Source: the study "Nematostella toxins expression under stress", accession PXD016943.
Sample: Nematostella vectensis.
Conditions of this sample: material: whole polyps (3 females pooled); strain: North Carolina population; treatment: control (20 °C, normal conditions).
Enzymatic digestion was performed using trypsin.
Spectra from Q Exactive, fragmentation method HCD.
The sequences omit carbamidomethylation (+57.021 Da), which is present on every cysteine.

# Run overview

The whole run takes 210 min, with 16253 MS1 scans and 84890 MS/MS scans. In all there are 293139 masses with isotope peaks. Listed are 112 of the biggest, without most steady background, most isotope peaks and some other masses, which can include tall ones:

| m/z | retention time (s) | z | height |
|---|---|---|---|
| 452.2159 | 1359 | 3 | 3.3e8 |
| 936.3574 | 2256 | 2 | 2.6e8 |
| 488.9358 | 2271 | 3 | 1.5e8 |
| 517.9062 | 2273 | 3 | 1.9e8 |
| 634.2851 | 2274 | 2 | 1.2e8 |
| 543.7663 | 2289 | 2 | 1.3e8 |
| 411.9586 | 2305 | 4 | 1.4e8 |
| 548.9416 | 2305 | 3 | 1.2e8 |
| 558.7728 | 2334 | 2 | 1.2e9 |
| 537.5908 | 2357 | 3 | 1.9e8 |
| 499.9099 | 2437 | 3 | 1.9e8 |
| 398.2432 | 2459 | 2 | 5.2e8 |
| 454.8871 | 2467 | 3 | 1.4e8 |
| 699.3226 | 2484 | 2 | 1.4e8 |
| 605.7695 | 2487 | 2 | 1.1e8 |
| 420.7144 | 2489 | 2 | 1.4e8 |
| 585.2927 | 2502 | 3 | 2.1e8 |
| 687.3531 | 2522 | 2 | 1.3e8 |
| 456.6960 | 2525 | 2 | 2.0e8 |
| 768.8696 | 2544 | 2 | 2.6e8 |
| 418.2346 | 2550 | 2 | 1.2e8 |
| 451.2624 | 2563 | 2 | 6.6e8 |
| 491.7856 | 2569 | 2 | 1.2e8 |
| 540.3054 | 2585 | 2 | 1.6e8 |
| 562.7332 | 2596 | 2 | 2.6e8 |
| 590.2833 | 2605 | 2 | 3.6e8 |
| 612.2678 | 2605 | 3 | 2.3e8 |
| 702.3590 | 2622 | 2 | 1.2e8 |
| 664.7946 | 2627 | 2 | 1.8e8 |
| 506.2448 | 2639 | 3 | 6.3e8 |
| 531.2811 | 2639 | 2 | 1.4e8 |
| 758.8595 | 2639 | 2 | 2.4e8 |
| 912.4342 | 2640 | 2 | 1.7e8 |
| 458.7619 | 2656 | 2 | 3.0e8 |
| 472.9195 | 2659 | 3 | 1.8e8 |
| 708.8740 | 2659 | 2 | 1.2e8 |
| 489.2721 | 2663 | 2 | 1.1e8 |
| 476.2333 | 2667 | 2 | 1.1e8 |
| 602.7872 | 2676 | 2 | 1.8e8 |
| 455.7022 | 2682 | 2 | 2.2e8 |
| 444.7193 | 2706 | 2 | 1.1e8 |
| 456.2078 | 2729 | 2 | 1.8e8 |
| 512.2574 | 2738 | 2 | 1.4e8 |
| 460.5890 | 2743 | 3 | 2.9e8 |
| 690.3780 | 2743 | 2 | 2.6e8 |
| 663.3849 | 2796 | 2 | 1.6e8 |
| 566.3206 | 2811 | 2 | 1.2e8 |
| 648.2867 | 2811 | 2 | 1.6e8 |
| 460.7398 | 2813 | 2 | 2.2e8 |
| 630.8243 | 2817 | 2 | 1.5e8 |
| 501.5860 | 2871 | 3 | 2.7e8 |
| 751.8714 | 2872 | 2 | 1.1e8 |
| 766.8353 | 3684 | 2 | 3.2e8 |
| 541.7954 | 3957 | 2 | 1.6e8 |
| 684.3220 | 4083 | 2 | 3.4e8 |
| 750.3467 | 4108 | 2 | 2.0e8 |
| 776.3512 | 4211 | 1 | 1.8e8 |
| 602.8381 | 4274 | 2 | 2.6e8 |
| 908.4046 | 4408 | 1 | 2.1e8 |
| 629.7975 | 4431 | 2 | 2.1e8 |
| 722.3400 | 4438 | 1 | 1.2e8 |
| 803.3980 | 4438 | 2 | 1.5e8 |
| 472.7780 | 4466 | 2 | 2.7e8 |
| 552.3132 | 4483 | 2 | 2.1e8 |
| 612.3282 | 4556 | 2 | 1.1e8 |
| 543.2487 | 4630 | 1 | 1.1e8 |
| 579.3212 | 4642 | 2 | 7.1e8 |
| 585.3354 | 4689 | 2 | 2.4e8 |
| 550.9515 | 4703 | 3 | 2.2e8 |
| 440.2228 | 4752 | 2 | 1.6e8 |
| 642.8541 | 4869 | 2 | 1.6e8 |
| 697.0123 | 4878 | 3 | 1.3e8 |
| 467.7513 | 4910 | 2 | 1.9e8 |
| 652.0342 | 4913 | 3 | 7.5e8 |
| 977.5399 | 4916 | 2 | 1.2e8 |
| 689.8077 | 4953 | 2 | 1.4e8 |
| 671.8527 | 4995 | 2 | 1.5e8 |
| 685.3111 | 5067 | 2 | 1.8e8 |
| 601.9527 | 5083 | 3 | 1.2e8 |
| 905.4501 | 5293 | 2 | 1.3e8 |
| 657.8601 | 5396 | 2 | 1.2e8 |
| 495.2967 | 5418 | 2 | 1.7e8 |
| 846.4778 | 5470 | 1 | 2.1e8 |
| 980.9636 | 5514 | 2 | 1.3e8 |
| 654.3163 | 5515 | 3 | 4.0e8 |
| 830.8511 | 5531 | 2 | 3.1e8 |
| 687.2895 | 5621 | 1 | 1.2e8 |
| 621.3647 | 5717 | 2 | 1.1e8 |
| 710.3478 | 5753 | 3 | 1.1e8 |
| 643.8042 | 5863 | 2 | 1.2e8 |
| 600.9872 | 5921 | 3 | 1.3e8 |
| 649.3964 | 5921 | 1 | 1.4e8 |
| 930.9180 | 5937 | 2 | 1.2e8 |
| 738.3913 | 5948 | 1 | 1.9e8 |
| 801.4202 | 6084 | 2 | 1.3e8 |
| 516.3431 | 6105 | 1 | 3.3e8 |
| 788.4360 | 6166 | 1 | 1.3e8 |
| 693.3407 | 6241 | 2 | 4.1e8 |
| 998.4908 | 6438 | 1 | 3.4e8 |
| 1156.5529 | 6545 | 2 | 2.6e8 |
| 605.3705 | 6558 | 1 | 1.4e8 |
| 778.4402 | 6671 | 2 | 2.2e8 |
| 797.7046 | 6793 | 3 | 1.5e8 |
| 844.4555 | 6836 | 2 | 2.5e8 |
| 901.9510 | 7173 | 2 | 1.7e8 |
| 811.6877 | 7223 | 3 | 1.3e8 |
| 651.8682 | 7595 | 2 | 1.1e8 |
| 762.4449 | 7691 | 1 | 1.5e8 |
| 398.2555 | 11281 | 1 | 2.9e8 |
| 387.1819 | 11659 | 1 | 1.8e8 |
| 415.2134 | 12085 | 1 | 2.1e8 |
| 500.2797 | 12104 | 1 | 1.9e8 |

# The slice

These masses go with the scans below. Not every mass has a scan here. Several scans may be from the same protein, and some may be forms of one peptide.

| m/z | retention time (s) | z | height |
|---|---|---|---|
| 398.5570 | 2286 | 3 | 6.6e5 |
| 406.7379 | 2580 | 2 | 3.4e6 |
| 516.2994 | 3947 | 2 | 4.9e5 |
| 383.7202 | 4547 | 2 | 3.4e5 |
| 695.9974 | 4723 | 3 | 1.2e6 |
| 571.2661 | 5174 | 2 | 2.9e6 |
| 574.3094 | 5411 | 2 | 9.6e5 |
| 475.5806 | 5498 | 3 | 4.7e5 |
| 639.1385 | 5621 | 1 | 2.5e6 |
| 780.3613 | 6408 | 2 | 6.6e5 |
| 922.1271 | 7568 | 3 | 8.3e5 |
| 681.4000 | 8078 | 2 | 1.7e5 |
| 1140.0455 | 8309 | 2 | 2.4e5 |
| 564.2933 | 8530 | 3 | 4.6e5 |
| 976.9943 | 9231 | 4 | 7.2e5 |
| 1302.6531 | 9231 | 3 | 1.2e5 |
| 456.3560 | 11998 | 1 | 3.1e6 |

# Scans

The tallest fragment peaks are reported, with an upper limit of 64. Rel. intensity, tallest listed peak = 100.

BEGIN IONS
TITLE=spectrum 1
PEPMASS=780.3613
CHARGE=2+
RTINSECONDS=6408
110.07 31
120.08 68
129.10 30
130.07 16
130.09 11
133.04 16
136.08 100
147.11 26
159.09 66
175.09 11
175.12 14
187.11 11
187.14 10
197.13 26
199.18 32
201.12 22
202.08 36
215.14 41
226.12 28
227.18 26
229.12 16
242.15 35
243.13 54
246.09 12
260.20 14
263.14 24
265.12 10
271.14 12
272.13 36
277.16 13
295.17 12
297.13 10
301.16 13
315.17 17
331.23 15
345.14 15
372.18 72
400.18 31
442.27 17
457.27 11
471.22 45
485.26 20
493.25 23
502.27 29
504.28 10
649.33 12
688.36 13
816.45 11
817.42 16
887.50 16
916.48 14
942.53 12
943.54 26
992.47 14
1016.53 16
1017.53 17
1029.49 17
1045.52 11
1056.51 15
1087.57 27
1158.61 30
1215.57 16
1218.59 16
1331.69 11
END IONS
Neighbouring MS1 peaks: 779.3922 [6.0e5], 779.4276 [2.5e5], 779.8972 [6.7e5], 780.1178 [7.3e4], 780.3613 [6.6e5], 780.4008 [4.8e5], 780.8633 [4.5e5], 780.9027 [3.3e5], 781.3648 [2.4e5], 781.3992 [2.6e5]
Peak identities: y1 = 175.12, y4 = 502.27, y5 = 649.33, y8 = 992.47, a2 = 265.12, imm(F) = 120.08, imm(Y) = 136.08
Candidates:
#1 EYFQDDLFPETR (confidence 0.90)

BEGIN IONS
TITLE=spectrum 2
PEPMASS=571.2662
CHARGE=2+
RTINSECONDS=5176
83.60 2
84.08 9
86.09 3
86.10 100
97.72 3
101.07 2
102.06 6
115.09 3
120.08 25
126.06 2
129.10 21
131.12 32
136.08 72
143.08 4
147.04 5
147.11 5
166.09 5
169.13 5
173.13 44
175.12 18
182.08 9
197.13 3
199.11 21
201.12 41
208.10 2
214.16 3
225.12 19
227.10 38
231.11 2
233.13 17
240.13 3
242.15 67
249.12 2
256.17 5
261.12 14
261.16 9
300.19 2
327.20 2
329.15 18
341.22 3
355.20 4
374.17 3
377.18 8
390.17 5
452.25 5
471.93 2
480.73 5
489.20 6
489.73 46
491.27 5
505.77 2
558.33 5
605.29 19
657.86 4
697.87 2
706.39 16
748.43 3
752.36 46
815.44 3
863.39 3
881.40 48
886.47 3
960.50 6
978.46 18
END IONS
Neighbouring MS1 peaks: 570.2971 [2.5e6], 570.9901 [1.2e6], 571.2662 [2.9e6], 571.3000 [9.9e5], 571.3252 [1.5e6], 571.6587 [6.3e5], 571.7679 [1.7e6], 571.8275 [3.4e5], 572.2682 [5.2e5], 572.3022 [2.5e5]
Peak identities: y1 = 175.12, y3 = 377.18, y5 = 605.29, y6 = 752.36, y7 = 881.40, y8 = 978.46, y8 2+ = 489.73, b2 = 261.12, b3 = 390.17, y7-H2O = 863.39, y8-H2O 2+ = 480.73, a2 = 233.13, internal-LS-CO = 173.13, internal-PE-CO = 199.11, internal-LS = 201.12, internal-PE = 227.10, internal-PEF = 374.17, internal-PEFD = 489.20, imm(L/I) = 86.10, imm(E) = 102.06, imm(F) = 120.08, imm(Y) = 136.08
Candidates:
#1 YPEFDLSDR (confidence 0.99)

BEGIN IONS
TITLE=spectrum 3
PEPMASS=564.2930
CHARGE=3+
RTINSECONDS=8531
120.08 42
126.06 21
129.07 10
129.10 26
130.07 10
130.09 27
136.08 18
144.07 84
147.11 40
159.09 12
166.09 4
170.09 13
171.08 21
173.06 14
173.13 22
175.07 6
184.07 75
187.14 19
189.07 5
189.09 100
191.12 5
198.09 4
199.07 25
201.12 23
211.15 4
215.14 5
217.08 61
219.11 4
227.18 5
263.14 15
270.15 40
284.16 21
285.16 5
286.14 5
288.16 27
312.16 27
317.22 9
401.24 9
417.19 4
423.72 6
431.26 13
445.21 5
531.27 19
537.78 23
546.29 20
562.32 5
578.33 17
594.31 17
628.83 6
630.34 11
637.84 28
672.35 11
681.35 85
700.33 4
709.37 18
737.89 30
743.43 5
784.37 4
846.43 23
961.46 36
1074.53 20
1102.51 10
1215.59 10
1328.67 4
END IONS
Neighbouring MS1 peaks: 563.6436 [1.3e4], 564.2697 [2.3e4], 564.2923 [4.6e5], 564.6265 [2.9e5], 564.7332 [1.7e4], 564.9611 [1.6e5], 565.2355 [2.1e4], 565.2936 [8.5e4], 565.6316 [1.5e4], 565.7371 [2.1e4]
Peak identities: y1 = 147.11, y3 = 317.22, y4 = 431.26, y5 = 578.33, y6 = 709.37, y7 = 846.43, y7 2+ = 423.72, y8 = 961.46, y9 2+ = 537.78, y10 2+ = 594.31, y11 2+ = 637.84, y12 2+ = 681.35, y13 2+ = 737.89, b2 = 217.08, y1-H2O = 129.10, y1-NH3 = 130.09, y11-H2O 2+ = 628.83, y12-H2O 2+ = 672.35, b2-H2O = 199.07, b3-H2O = 312.16, a2 = 189.09, internal-IS-CO = 173.13, internal-SS = 175.07, internal-TI-CO = 187.14, internal-IS = 201.12, internal-TI = 215.14, internal-LL = 227.18, internal-ISS-H2O = 270.15, internal-NGI = 285.16, internal-ISS = 288.16, internal-ISSL = 401.24, imm(F) = 120.08
Candidates:
#1 DTISSLLDHMFNGIK (confidence 0.99)

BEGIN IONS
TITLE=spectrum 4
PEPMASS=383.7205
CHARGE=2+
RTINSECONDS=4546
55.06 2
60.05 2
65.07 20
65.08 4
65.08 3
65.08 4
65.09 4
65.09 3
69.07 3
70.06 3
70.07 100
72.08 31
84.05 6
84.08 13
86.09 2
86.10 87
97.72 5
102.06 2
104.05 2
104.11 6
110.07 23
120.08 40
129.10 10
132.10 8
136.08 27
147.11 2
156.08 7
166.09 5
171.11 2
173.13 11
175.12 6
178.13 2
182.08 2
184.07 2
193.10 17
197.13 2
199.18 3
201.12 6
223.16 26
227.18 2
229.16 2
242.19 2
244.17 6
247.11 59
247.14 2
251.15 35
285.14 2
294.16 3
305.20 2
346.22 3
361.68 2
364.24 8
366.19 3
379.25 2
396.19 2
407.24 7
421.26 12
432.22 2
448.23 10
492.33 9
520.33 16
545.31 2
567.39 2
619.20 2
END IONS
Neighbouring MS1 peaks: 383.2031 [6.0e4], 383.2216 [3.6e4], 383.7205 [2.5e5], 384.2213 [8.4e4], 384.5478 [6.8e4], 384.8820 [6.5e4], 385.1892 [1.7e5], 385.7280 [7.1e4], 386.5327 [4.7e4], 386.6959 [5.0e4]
Peak identities: y2 = 247.11, b2 = 251.15, b3 = 364.24, b4 = 421.26, b5 = 520.33, b3-H2O = 346.22, a2 = 223.16, a5 = 492.33, internal-IG = 171.11, internal-VP = 197.13, internal-II-CO = 199.18, internal-II = 227.18, imm(P) = 70.07, imm(V) = 72.08, imm(L/I) = 86.10, imm(M) = 104.05, imm(H) = 110.07
Candidates:
#1 HIIGVPM (confidence 0.70)

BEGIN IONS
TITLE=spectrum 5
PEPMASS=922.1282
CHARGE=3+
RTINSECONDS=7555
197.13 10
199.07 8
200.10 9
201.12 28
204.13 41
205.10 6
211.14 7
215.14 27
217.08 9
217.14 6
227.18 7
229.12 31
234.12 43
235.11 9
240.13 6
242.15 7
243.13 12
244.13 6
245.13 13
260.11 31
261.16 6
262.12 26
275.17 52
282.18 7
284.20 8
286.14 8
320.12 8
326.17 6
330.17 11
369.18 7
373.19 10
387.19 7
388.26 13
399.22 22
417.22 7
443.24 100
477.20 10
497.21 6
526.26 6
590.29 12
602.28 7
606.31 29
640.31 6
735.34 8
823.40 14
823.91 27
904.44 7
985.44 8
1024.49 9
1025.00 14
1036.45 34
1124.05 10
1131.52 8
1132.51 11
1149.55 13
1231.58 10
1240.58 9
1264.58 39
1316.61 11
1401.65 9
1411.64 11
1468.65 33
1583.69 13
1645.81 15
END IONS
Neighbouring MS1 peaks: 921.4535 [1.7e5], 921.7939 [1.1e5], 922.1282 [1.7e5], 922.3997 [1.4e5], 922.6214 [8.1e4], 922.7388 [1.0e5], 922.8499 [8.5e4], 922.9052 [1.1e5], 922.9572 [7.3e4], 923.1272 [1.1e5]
Peak identities: y2 = 204.13, y3 = 275.17, y4 = 388.26, y13 = 1401.65, y15 = 1645.81, y15 2+ = 823.40, y19 2+ = 1024.49, b3 = 284.20, b4 = 399.22, b21 2+ = 1131.52, y23-NH3 2+ = 1231.58, y25-NH3 2+ = 1316.61, internal-IAG = 242.15, internal-GLD = 286.14, internal-LDT = 330.17, internal-GLDT = 387.19, internal-PFHD = 497.21, y15 2+ isotope = 823.91
Candidates:
#1 IGLDTNTGTLMPFHDADSDM(+15.99)LLIAGK at M+2 (confidence 0.80)
#2 IGLDTN(+0.98)TGTLMPFHDADSDM(+15.99)LLIAGK at M+1 (confidence 0.05)
Deamidation and a 13C precursor both add about 1 Da.

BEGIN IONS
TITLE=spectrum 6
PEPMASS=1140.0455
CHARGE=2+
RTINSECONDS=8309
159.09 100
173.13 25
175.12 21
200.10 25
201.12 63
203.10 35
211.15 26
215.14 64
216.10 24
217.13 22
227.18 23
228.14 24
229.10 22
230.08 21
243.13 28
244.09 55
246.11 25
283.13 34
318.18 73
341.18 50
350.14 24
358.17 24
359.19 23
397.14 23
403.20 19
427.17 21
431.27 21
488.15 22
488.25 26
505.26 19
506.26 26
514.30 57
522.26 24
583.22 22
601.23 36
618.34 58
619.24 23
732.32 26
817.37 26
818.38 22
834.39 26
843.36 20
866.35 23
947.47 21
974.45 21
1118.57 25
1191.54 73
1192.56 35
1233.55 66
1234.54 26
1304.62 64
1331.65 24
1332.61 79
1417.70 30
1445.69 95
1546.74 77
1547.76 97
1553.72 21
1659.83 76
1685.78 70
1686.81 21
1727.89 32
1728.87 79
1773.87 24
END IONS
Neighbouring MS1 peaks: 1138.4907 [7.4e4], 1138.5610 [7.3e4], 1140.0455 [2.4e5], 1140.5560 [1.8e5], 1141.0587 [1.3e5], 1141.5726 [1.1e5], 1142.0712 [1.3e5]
Peak identities: y4 = 505.26, y5 = 618.34, y8 = 947.47, y10 = 1191.54, y11 = 1304.62, y12 = 1417.70, y13 = 1546.74, y14 = 1659.83, b5 = 619.24, b6 = 732.32, b8 = 974.45, y3-H2O = 359.19, b4-H2O = 488.15, b5-H2O = 601.23, b7-H2O = 843.36
Candidates:
#1 EDCTLIEILDEDDVLQETK at M+1 (confidence 0.90)

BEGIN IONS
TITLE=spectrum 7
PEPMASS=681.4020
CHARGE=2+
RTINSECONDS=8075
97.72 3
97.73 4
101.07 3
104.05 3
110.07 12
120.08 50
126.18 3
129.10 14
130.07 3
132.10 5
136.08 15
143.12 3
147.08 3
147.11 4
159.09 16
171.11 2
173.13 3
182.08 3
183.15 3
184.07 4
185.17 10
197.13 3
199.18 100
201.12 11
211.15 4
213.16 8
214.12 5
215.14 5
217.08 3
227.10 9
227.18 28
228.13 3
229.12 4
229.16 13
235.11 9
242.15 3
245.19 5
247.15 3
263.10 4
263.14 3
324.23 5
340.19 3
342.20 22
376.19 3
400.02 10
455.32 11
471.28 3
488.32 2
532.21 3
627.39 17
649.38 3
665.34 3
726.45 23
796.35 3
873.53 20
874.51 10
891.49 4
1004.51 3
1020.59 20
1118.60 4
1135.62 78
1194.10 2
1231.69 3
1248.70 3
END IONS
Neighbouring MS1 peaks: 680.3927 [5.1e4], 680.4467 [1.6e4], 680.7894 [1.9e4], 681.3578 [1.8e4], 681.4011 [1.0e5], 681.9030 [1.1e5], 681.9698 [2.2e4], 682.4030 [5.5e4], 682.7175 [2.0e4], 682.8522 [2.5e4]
Peak identities: y1 = 132.10, y2 = 245.19, y4 = 471.28, y5 = 627.39, y6 = 726.45, y7 = 873.53, y8 = 1020.59, y9 = 1135.62, y10 = 1248.70, b2 = 227.18, b3 = 342.20, y9-NH3 = 1118.60, y10-NH3 = 1231.69, a2 = 199.18, internal-ID-CO = 201.12, internal-PE = 227.10, internal-ID = 229.12, internal-DF-CO = 235.11, internal-FV = 247.15, internal-DF = 263.10, internal-PEI = 340.19, internal-IDF = 376.19, imm(F) = 120.08
Candidates:
#1 LIDFFVRPEIL (confidence 0.99)

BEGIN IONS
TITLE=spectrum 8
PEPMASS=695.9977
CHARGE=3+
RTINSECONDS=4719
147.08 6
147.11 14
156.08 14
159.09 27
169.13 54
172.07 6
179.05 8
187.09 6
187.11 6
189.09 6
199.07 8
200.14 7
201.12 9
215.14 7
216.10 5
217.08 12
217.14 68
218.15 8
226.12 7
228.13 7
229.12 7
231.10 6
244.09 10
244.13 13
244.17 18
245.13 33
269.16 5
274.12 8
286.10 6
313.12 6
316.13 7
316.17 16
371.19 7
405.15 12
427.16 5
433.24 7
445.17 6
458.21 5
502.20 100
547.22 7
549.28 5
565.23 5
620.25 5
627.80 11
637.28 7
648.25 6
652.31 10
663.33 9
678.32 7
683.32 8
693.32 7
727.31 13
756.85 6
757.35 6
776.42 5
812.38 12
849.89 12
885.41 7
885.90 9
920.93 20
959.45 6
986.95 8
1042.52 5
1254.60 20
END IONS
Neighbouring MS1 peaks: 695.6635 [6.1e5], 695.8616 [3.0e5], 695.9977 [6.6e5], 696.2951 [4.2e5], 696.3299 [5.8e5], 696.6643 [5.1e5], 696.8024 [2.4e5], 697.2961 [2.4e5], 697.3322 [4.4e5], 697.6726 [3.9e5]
Peak identities: y1 = 147.11, y2 = 218.15, y4 = 433.24, y6 = 663.33, y7 = 776.42, y9 = 1042.52, y11 = 1254.60, y11 2+ = 627.80, y13 2+ = 756.85, y14 2+ = 849.89, y15 2+ = 885.41, y16 2+ = 920.93, b2 = 245.13, b3 = 316.17, y2-H2O = 200.14, y2-NH3 = 201.12, y12-H2O 2+ = 683.32, a2 = 217.14, internal-MAA = 274.12, internal-WEE-H2O = 427.16, internal-WEE = 445.17, internal-AAWE = 458.21, internal-PDHEIT = 693.32, imm(W) = 159.09, y13 2+ isotope = 757.35
Candidates:
#1 IMAAWEEPDHEITESQAK at M+1 (confidence 0.99)

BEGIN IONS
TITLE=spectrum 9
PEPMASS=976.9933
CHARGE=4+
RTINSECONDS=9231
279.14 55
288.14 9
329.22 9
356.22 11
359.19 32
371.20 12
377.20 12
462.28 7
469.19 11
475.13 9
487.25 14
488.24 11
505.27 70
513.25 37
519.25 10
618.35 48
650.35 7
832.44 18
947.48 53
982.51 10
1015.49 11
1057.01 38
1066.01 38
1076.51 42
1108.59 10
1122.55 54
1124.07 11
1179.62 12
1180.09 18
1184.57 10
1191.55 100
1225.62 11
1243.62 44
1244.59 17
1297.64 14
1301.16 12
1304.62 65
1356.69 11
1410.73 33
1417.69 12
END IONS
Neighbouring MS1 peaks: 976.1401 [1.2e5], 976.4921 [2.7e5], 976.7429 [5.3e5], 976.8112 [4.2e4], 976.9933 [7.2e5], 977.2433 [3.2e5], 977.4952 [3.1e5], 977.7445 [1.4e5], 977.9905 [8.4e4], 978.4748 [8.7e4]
Peak identities: y3 = 377.20, y4 = 505.27, y5 = 618.35, y7 = 832.44, y8 = 947.48, y9 = 1076.51, y10 = 1191.55, y11 = 1304.62, y12 = 1417.69, b4 = 513.25, b9 = 982.51, b11 = 1184.57, b12 = 1297.64, b13 = 1410.73, b18 2+ = 1015.49, b19 2+ = 1066.01, b20 2+ = 1122.55, b22 2+ = 1243.62, b24 2+ = 1356.69, y3-H2O = 359.19, y4-H2O = 487.25, y4-NH3 = 488.24, b19-H2O 2+ = 1057.01, internal-LSK = 329.22, internal-LIE = 356.22, internal-LQE = 371.20, internal-DEDD = 475.13
Candidates:
#1 FDLHPSTAIDSILSKEDCTLIEILDEDDVLQETK at M+2 (confidence 0.99)

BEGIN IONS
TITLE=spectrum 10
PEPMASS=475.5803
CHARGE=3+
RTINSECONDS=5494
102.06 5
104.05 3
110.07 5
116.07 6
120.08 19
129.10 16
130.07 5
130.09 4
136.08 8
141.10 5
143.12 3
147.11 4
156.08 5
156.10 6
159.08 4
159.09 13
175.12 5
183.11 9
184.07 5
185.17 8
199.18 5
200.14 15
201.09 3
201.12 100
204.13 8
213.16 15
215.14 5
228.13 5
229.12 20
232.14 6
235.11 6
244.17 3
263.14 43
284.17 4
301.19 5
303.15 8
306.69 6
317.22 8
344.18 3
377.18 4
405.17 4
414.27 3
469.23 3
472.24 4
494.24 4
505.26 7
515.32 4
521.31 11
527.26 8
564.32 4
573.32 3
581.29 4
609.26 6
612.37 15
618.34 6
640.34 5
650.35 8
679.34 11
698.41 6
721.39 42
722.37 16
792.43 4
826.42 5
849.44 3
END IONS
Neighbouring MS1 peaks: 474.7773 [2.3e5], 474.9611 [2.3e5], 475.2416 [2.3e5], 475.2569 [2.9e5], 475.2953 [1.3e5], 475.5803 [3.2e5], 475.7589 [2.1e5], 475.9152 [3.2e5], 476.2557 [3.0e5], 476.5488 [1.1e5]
Peak identities: y1 = 147.11, y2 = 284.17, y4 = 527.26, y5 = 640.34, y6 = 826.42, y1-H2O = 129.10, y1-NH3 = 130.09, y7-H2O 2+ = 469.23, imm(E) = 102.06, imm(H) = 110.07, imm(W) = 159.09
Candidates:
#1 QEVLEWLNEHK (confidence 0.75)

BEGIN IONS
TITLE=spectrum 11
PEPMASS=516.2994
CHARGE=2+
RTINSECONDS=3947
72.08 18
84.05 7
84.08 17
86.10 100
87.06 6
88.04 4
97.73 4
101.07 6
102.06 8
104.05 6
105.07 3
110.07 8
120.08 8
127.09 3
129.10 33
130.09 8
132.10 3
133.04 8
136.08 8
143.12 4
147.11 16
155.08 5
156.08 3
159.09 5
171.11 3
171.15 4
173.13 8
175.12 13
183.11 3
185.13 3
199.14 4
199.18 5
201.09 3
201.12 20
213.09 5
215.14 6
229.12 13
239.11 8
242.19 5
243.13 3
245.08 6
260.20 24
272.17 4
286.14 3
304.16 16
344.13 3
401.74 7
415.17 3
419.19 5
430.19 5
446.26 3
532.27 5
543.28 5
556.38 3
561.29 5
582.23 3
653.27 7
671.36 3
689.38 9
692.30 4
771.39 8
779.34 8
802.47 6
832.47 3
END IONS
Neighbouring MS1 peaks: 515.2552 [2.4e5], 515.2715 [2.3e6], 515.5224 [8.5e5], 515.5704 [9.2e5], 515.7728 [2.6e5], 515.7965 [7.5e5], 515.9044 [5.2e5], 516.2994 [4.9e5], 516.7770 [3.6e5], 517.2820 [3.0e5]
Peak identities: y1 = 147.11, y2 = 260.20, y4 = 446.26, y5 = 561.29, y6 = 689.38, y7 = 802.47, y7 2+ = 401.74, b2 = 229.12, b7 = 771.39, y1-H2O = 129.10, y1-NH3 = 130.09, y2-H2O = 242.19, y5-H2O = 543.28, a1 = 88.04, a2 = 201.12, internal-KDAD = 430.19, imm(K-NH3) = 84.08, imm(L/I) = 86.10
Candidates:
#1 DLLKDADLK at M+1 (confidence 0.99)

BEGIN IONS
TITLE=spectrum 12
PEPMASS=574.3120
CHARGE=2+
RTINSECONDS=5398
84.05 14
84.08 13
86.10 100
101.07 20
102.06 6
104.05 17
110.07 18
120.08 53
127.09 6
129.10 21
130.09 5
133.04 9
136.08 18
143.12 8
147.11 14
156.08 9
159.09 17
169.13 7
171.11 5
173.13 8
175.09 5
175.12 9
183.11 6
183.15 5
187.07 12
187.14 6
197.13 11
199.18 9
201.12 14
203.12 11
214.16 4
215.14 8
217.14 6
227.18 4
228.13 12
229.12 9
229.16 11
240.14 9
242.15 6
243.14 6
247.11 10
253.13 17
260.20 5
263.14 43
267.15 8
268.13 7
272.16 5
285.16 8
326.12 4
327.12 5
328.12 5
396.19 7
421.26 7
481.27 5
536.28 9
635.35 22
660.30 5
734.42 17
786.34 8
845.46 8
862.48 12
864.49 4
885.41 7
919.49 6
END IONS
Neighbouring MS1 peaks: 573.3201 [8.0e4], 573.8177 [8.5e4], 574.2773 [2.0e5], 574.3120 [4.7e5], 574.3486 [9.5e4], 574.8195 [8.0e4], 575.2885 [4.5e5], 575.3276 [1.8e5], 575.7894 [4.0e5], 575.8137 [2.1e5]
Peak identities: y1 = 175.12, y3 = 421.26, y4 = 536.28, y5 = 635.35, y6 = 734.42, y7 = 862.48, y8 2+ = 481.27, b2 = 187.07, b3-H2O = 268.13, b4-H2O = 396.19, a1 = 102.06, internal-GVQ = 285.16, imm(E-H2O) = 84.05, imm(Q) = 101.07, imm(F) = 120.08
Candidates:
#1 EGVQVVDFVR (confidence 0.99)

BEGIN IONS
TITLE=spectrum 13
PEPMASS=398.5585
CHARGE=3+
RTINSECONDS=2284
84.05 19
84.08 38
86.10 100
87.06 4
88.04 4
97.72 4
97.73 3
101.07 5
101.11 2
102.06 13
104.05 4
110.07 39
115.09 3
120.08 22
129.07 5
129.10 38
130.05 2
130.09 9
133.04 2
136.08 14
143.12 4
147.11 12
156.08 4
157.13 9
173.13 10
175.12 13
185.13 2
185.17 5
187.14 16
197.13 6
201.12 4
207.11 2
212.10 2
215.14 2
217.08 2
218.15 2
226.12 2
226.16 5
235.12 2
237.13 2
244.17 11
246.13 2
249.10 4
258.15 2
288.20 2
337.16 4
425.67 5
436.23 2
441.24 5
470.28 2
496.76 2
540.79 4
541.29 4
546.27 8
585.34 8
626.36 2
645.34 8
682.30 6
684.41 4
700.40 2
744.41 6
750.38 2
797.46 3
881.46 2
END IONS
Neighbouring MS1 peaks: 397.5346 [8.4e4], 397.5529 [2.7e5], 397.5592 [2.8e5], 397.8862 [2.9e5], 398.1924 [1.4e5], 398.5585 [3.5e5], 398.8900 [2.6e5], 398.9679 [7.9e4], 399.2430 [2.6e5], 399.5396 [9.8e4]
Peak identities: y1 = 147.11, y2 = 244.17, y5 = 546.27, y6 = 645.34, y7 = 744.41, y8 = 881.46, y8 2+ = 441.24, y10 2+ = 540.79, b2 = 185.13, y1-H2O = 129.10, y1-NH3 = 130.09, y2-H2O = 226.16, y9-NH3 2+ = 496.76, a2 = 157.13, internal-NP = 212.10, internal-HV = 237.13, internal-AQH = 337.16, internal-AQHV = 436.23, imm(Q-NH3) = 84.05, imm(K-NH3) = 84.08, imm(L/I) = 86.10, imm(N) = 87.06, imm(Q) = 101.07, imm(K) = 101.11, imm(M) = 104.05, imm(H) = 110.07, y10 2+ isotope = 541.29
Candidates:
#1 LAQHVVGMNPK (confidence 0.99)

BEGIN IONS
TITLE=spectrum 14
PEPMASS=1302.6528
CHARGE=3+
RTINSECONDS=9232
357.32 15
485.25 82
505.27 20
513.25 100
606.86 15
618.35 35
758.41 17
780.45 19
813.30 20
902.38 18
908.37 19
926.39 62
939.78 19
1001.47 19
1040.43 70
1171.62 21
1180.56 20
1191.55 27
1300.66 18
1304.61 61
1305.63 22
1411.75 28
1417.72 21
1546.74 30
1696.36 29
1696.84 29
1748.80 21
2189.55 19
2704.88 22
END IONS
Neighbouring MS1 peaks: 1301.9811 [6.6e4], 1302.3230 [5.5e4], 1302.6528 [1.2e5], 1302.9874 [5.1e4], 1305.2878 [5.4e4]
Peak identities: y4 = 505.27, y5 = 618.35, y10 = 1191.55, y12 = 1417.72, y13 = 1546.74, b4 = 513.25, a4 = 485.25
Candidates:
#1 FDLHPSTAIDSILSKEDCTLIEILDEDDVLQETK at M+3 (confidence 0.60)

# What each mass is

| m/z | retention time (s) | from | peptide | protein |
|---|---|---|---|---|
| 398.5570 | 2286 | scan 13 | LAQHVVGMNPK | v1g215604 |
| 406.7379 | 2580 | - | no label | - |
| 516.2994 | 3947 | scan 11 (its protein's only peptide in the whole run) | DLLKDADLK at M+1 | Protein DEK (A7SFQ3) (rests on one peptide) |
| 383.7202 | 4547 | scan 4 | HIIGVPM (uncertain) | Coronin (A7RFP3), if the peptide is right |
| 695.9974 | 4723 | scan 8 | IMAAWEEPDHEITESQAK at M+1 | Serine/threonine-protein phosphatase 6 regulatory subunit 3 (A7SX83) |
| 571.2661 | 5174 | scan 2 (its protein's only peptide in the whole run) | YPEFDLSDR | Protein DEK (A7SFQ3) (rests on one peptide) |
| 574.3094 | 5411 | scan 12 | EGVQVVDFVR | v1g215604 |
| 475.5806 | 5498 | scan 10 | QEVLEWLNEHK (uncertain) | Serine/threonine-protein phosphatase 6 regulatory subunit 3 (A7SX83), if the peptide is right |
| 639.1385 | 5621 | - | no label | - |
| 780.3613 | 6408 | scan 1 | EYFQDDLFPETR | Coronin (A7RFP3) |
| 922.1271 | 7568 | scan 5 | IGLDTNTGTLMPFHDADSDM(+15.99)LLIAGK at M+2 (uncertain) | Coronin (A7RFP3) |
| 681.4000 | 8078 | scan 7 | LIDFFVRPEIL | Serine/threonine-protein phosphatase 6 regulatory subunit 3 (A7SX83) |
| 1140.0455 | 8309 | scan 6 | EDCTLIEILDEDDVLQETK at M+1 | Serine/threonine-protein phosphatase 6 regulatory subunit 3 (A7SX83) |
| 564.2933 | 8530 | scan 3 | DTISSLLDHMFNGIK | Serine/threonine-protein phosphatase 6 regulatory subunit 3 (A7SX83) |
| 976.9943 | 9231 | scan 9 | FDLHPSTAIDSILSKEDCTLIEILDEDDVLQETK at M+2 | Serine/threonine-protein phosphatase 6 regulatory subunit 3 (A7SX83) |
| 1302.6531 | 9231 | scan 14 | FDLHPSTAIDSILSKEDCTLIEILDEDDVLQETK at M+3 (uncertain) | Serine/threonine-protein phosphatase 6 regulatory subunit 3 (A7SX83), if the peptide is right |
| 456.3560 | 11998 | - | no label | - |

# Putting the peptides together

- Scans 1 and 5: 2 peptides of Coronin (NEMVEDRAFT_v1g157985, A7RFP3). These scans cover residues 256-281 and 825-836 of its 932 residues. Scan 4 may belong here too.
- Scans 2 and 11: 2 peptides of Protein DEK (NEMVEDRAFT_v1g48067, A7SFQ3). These scans cover residues 27-35 and 50-58 of its 69 residues.
- Scans 3, 6, 7, 8 and 9: 5 peptides of Serine/threonine-protein phosphatase 6 regulatory subunit 3 (NEMVEDRAFT_v1g175233, A7SX83). These scans cover residues 5-38, 44-54, 246-260 and 430-447 of its 728 residues. Scans 10 and 14 may belong here too.
- Scans 12 and 13: 2 peptides of Elongation factor Ts, mitochondrial (v1g215604, A7SPW6). These scans cover residues 228-238 and 276-285 of its 291 residues.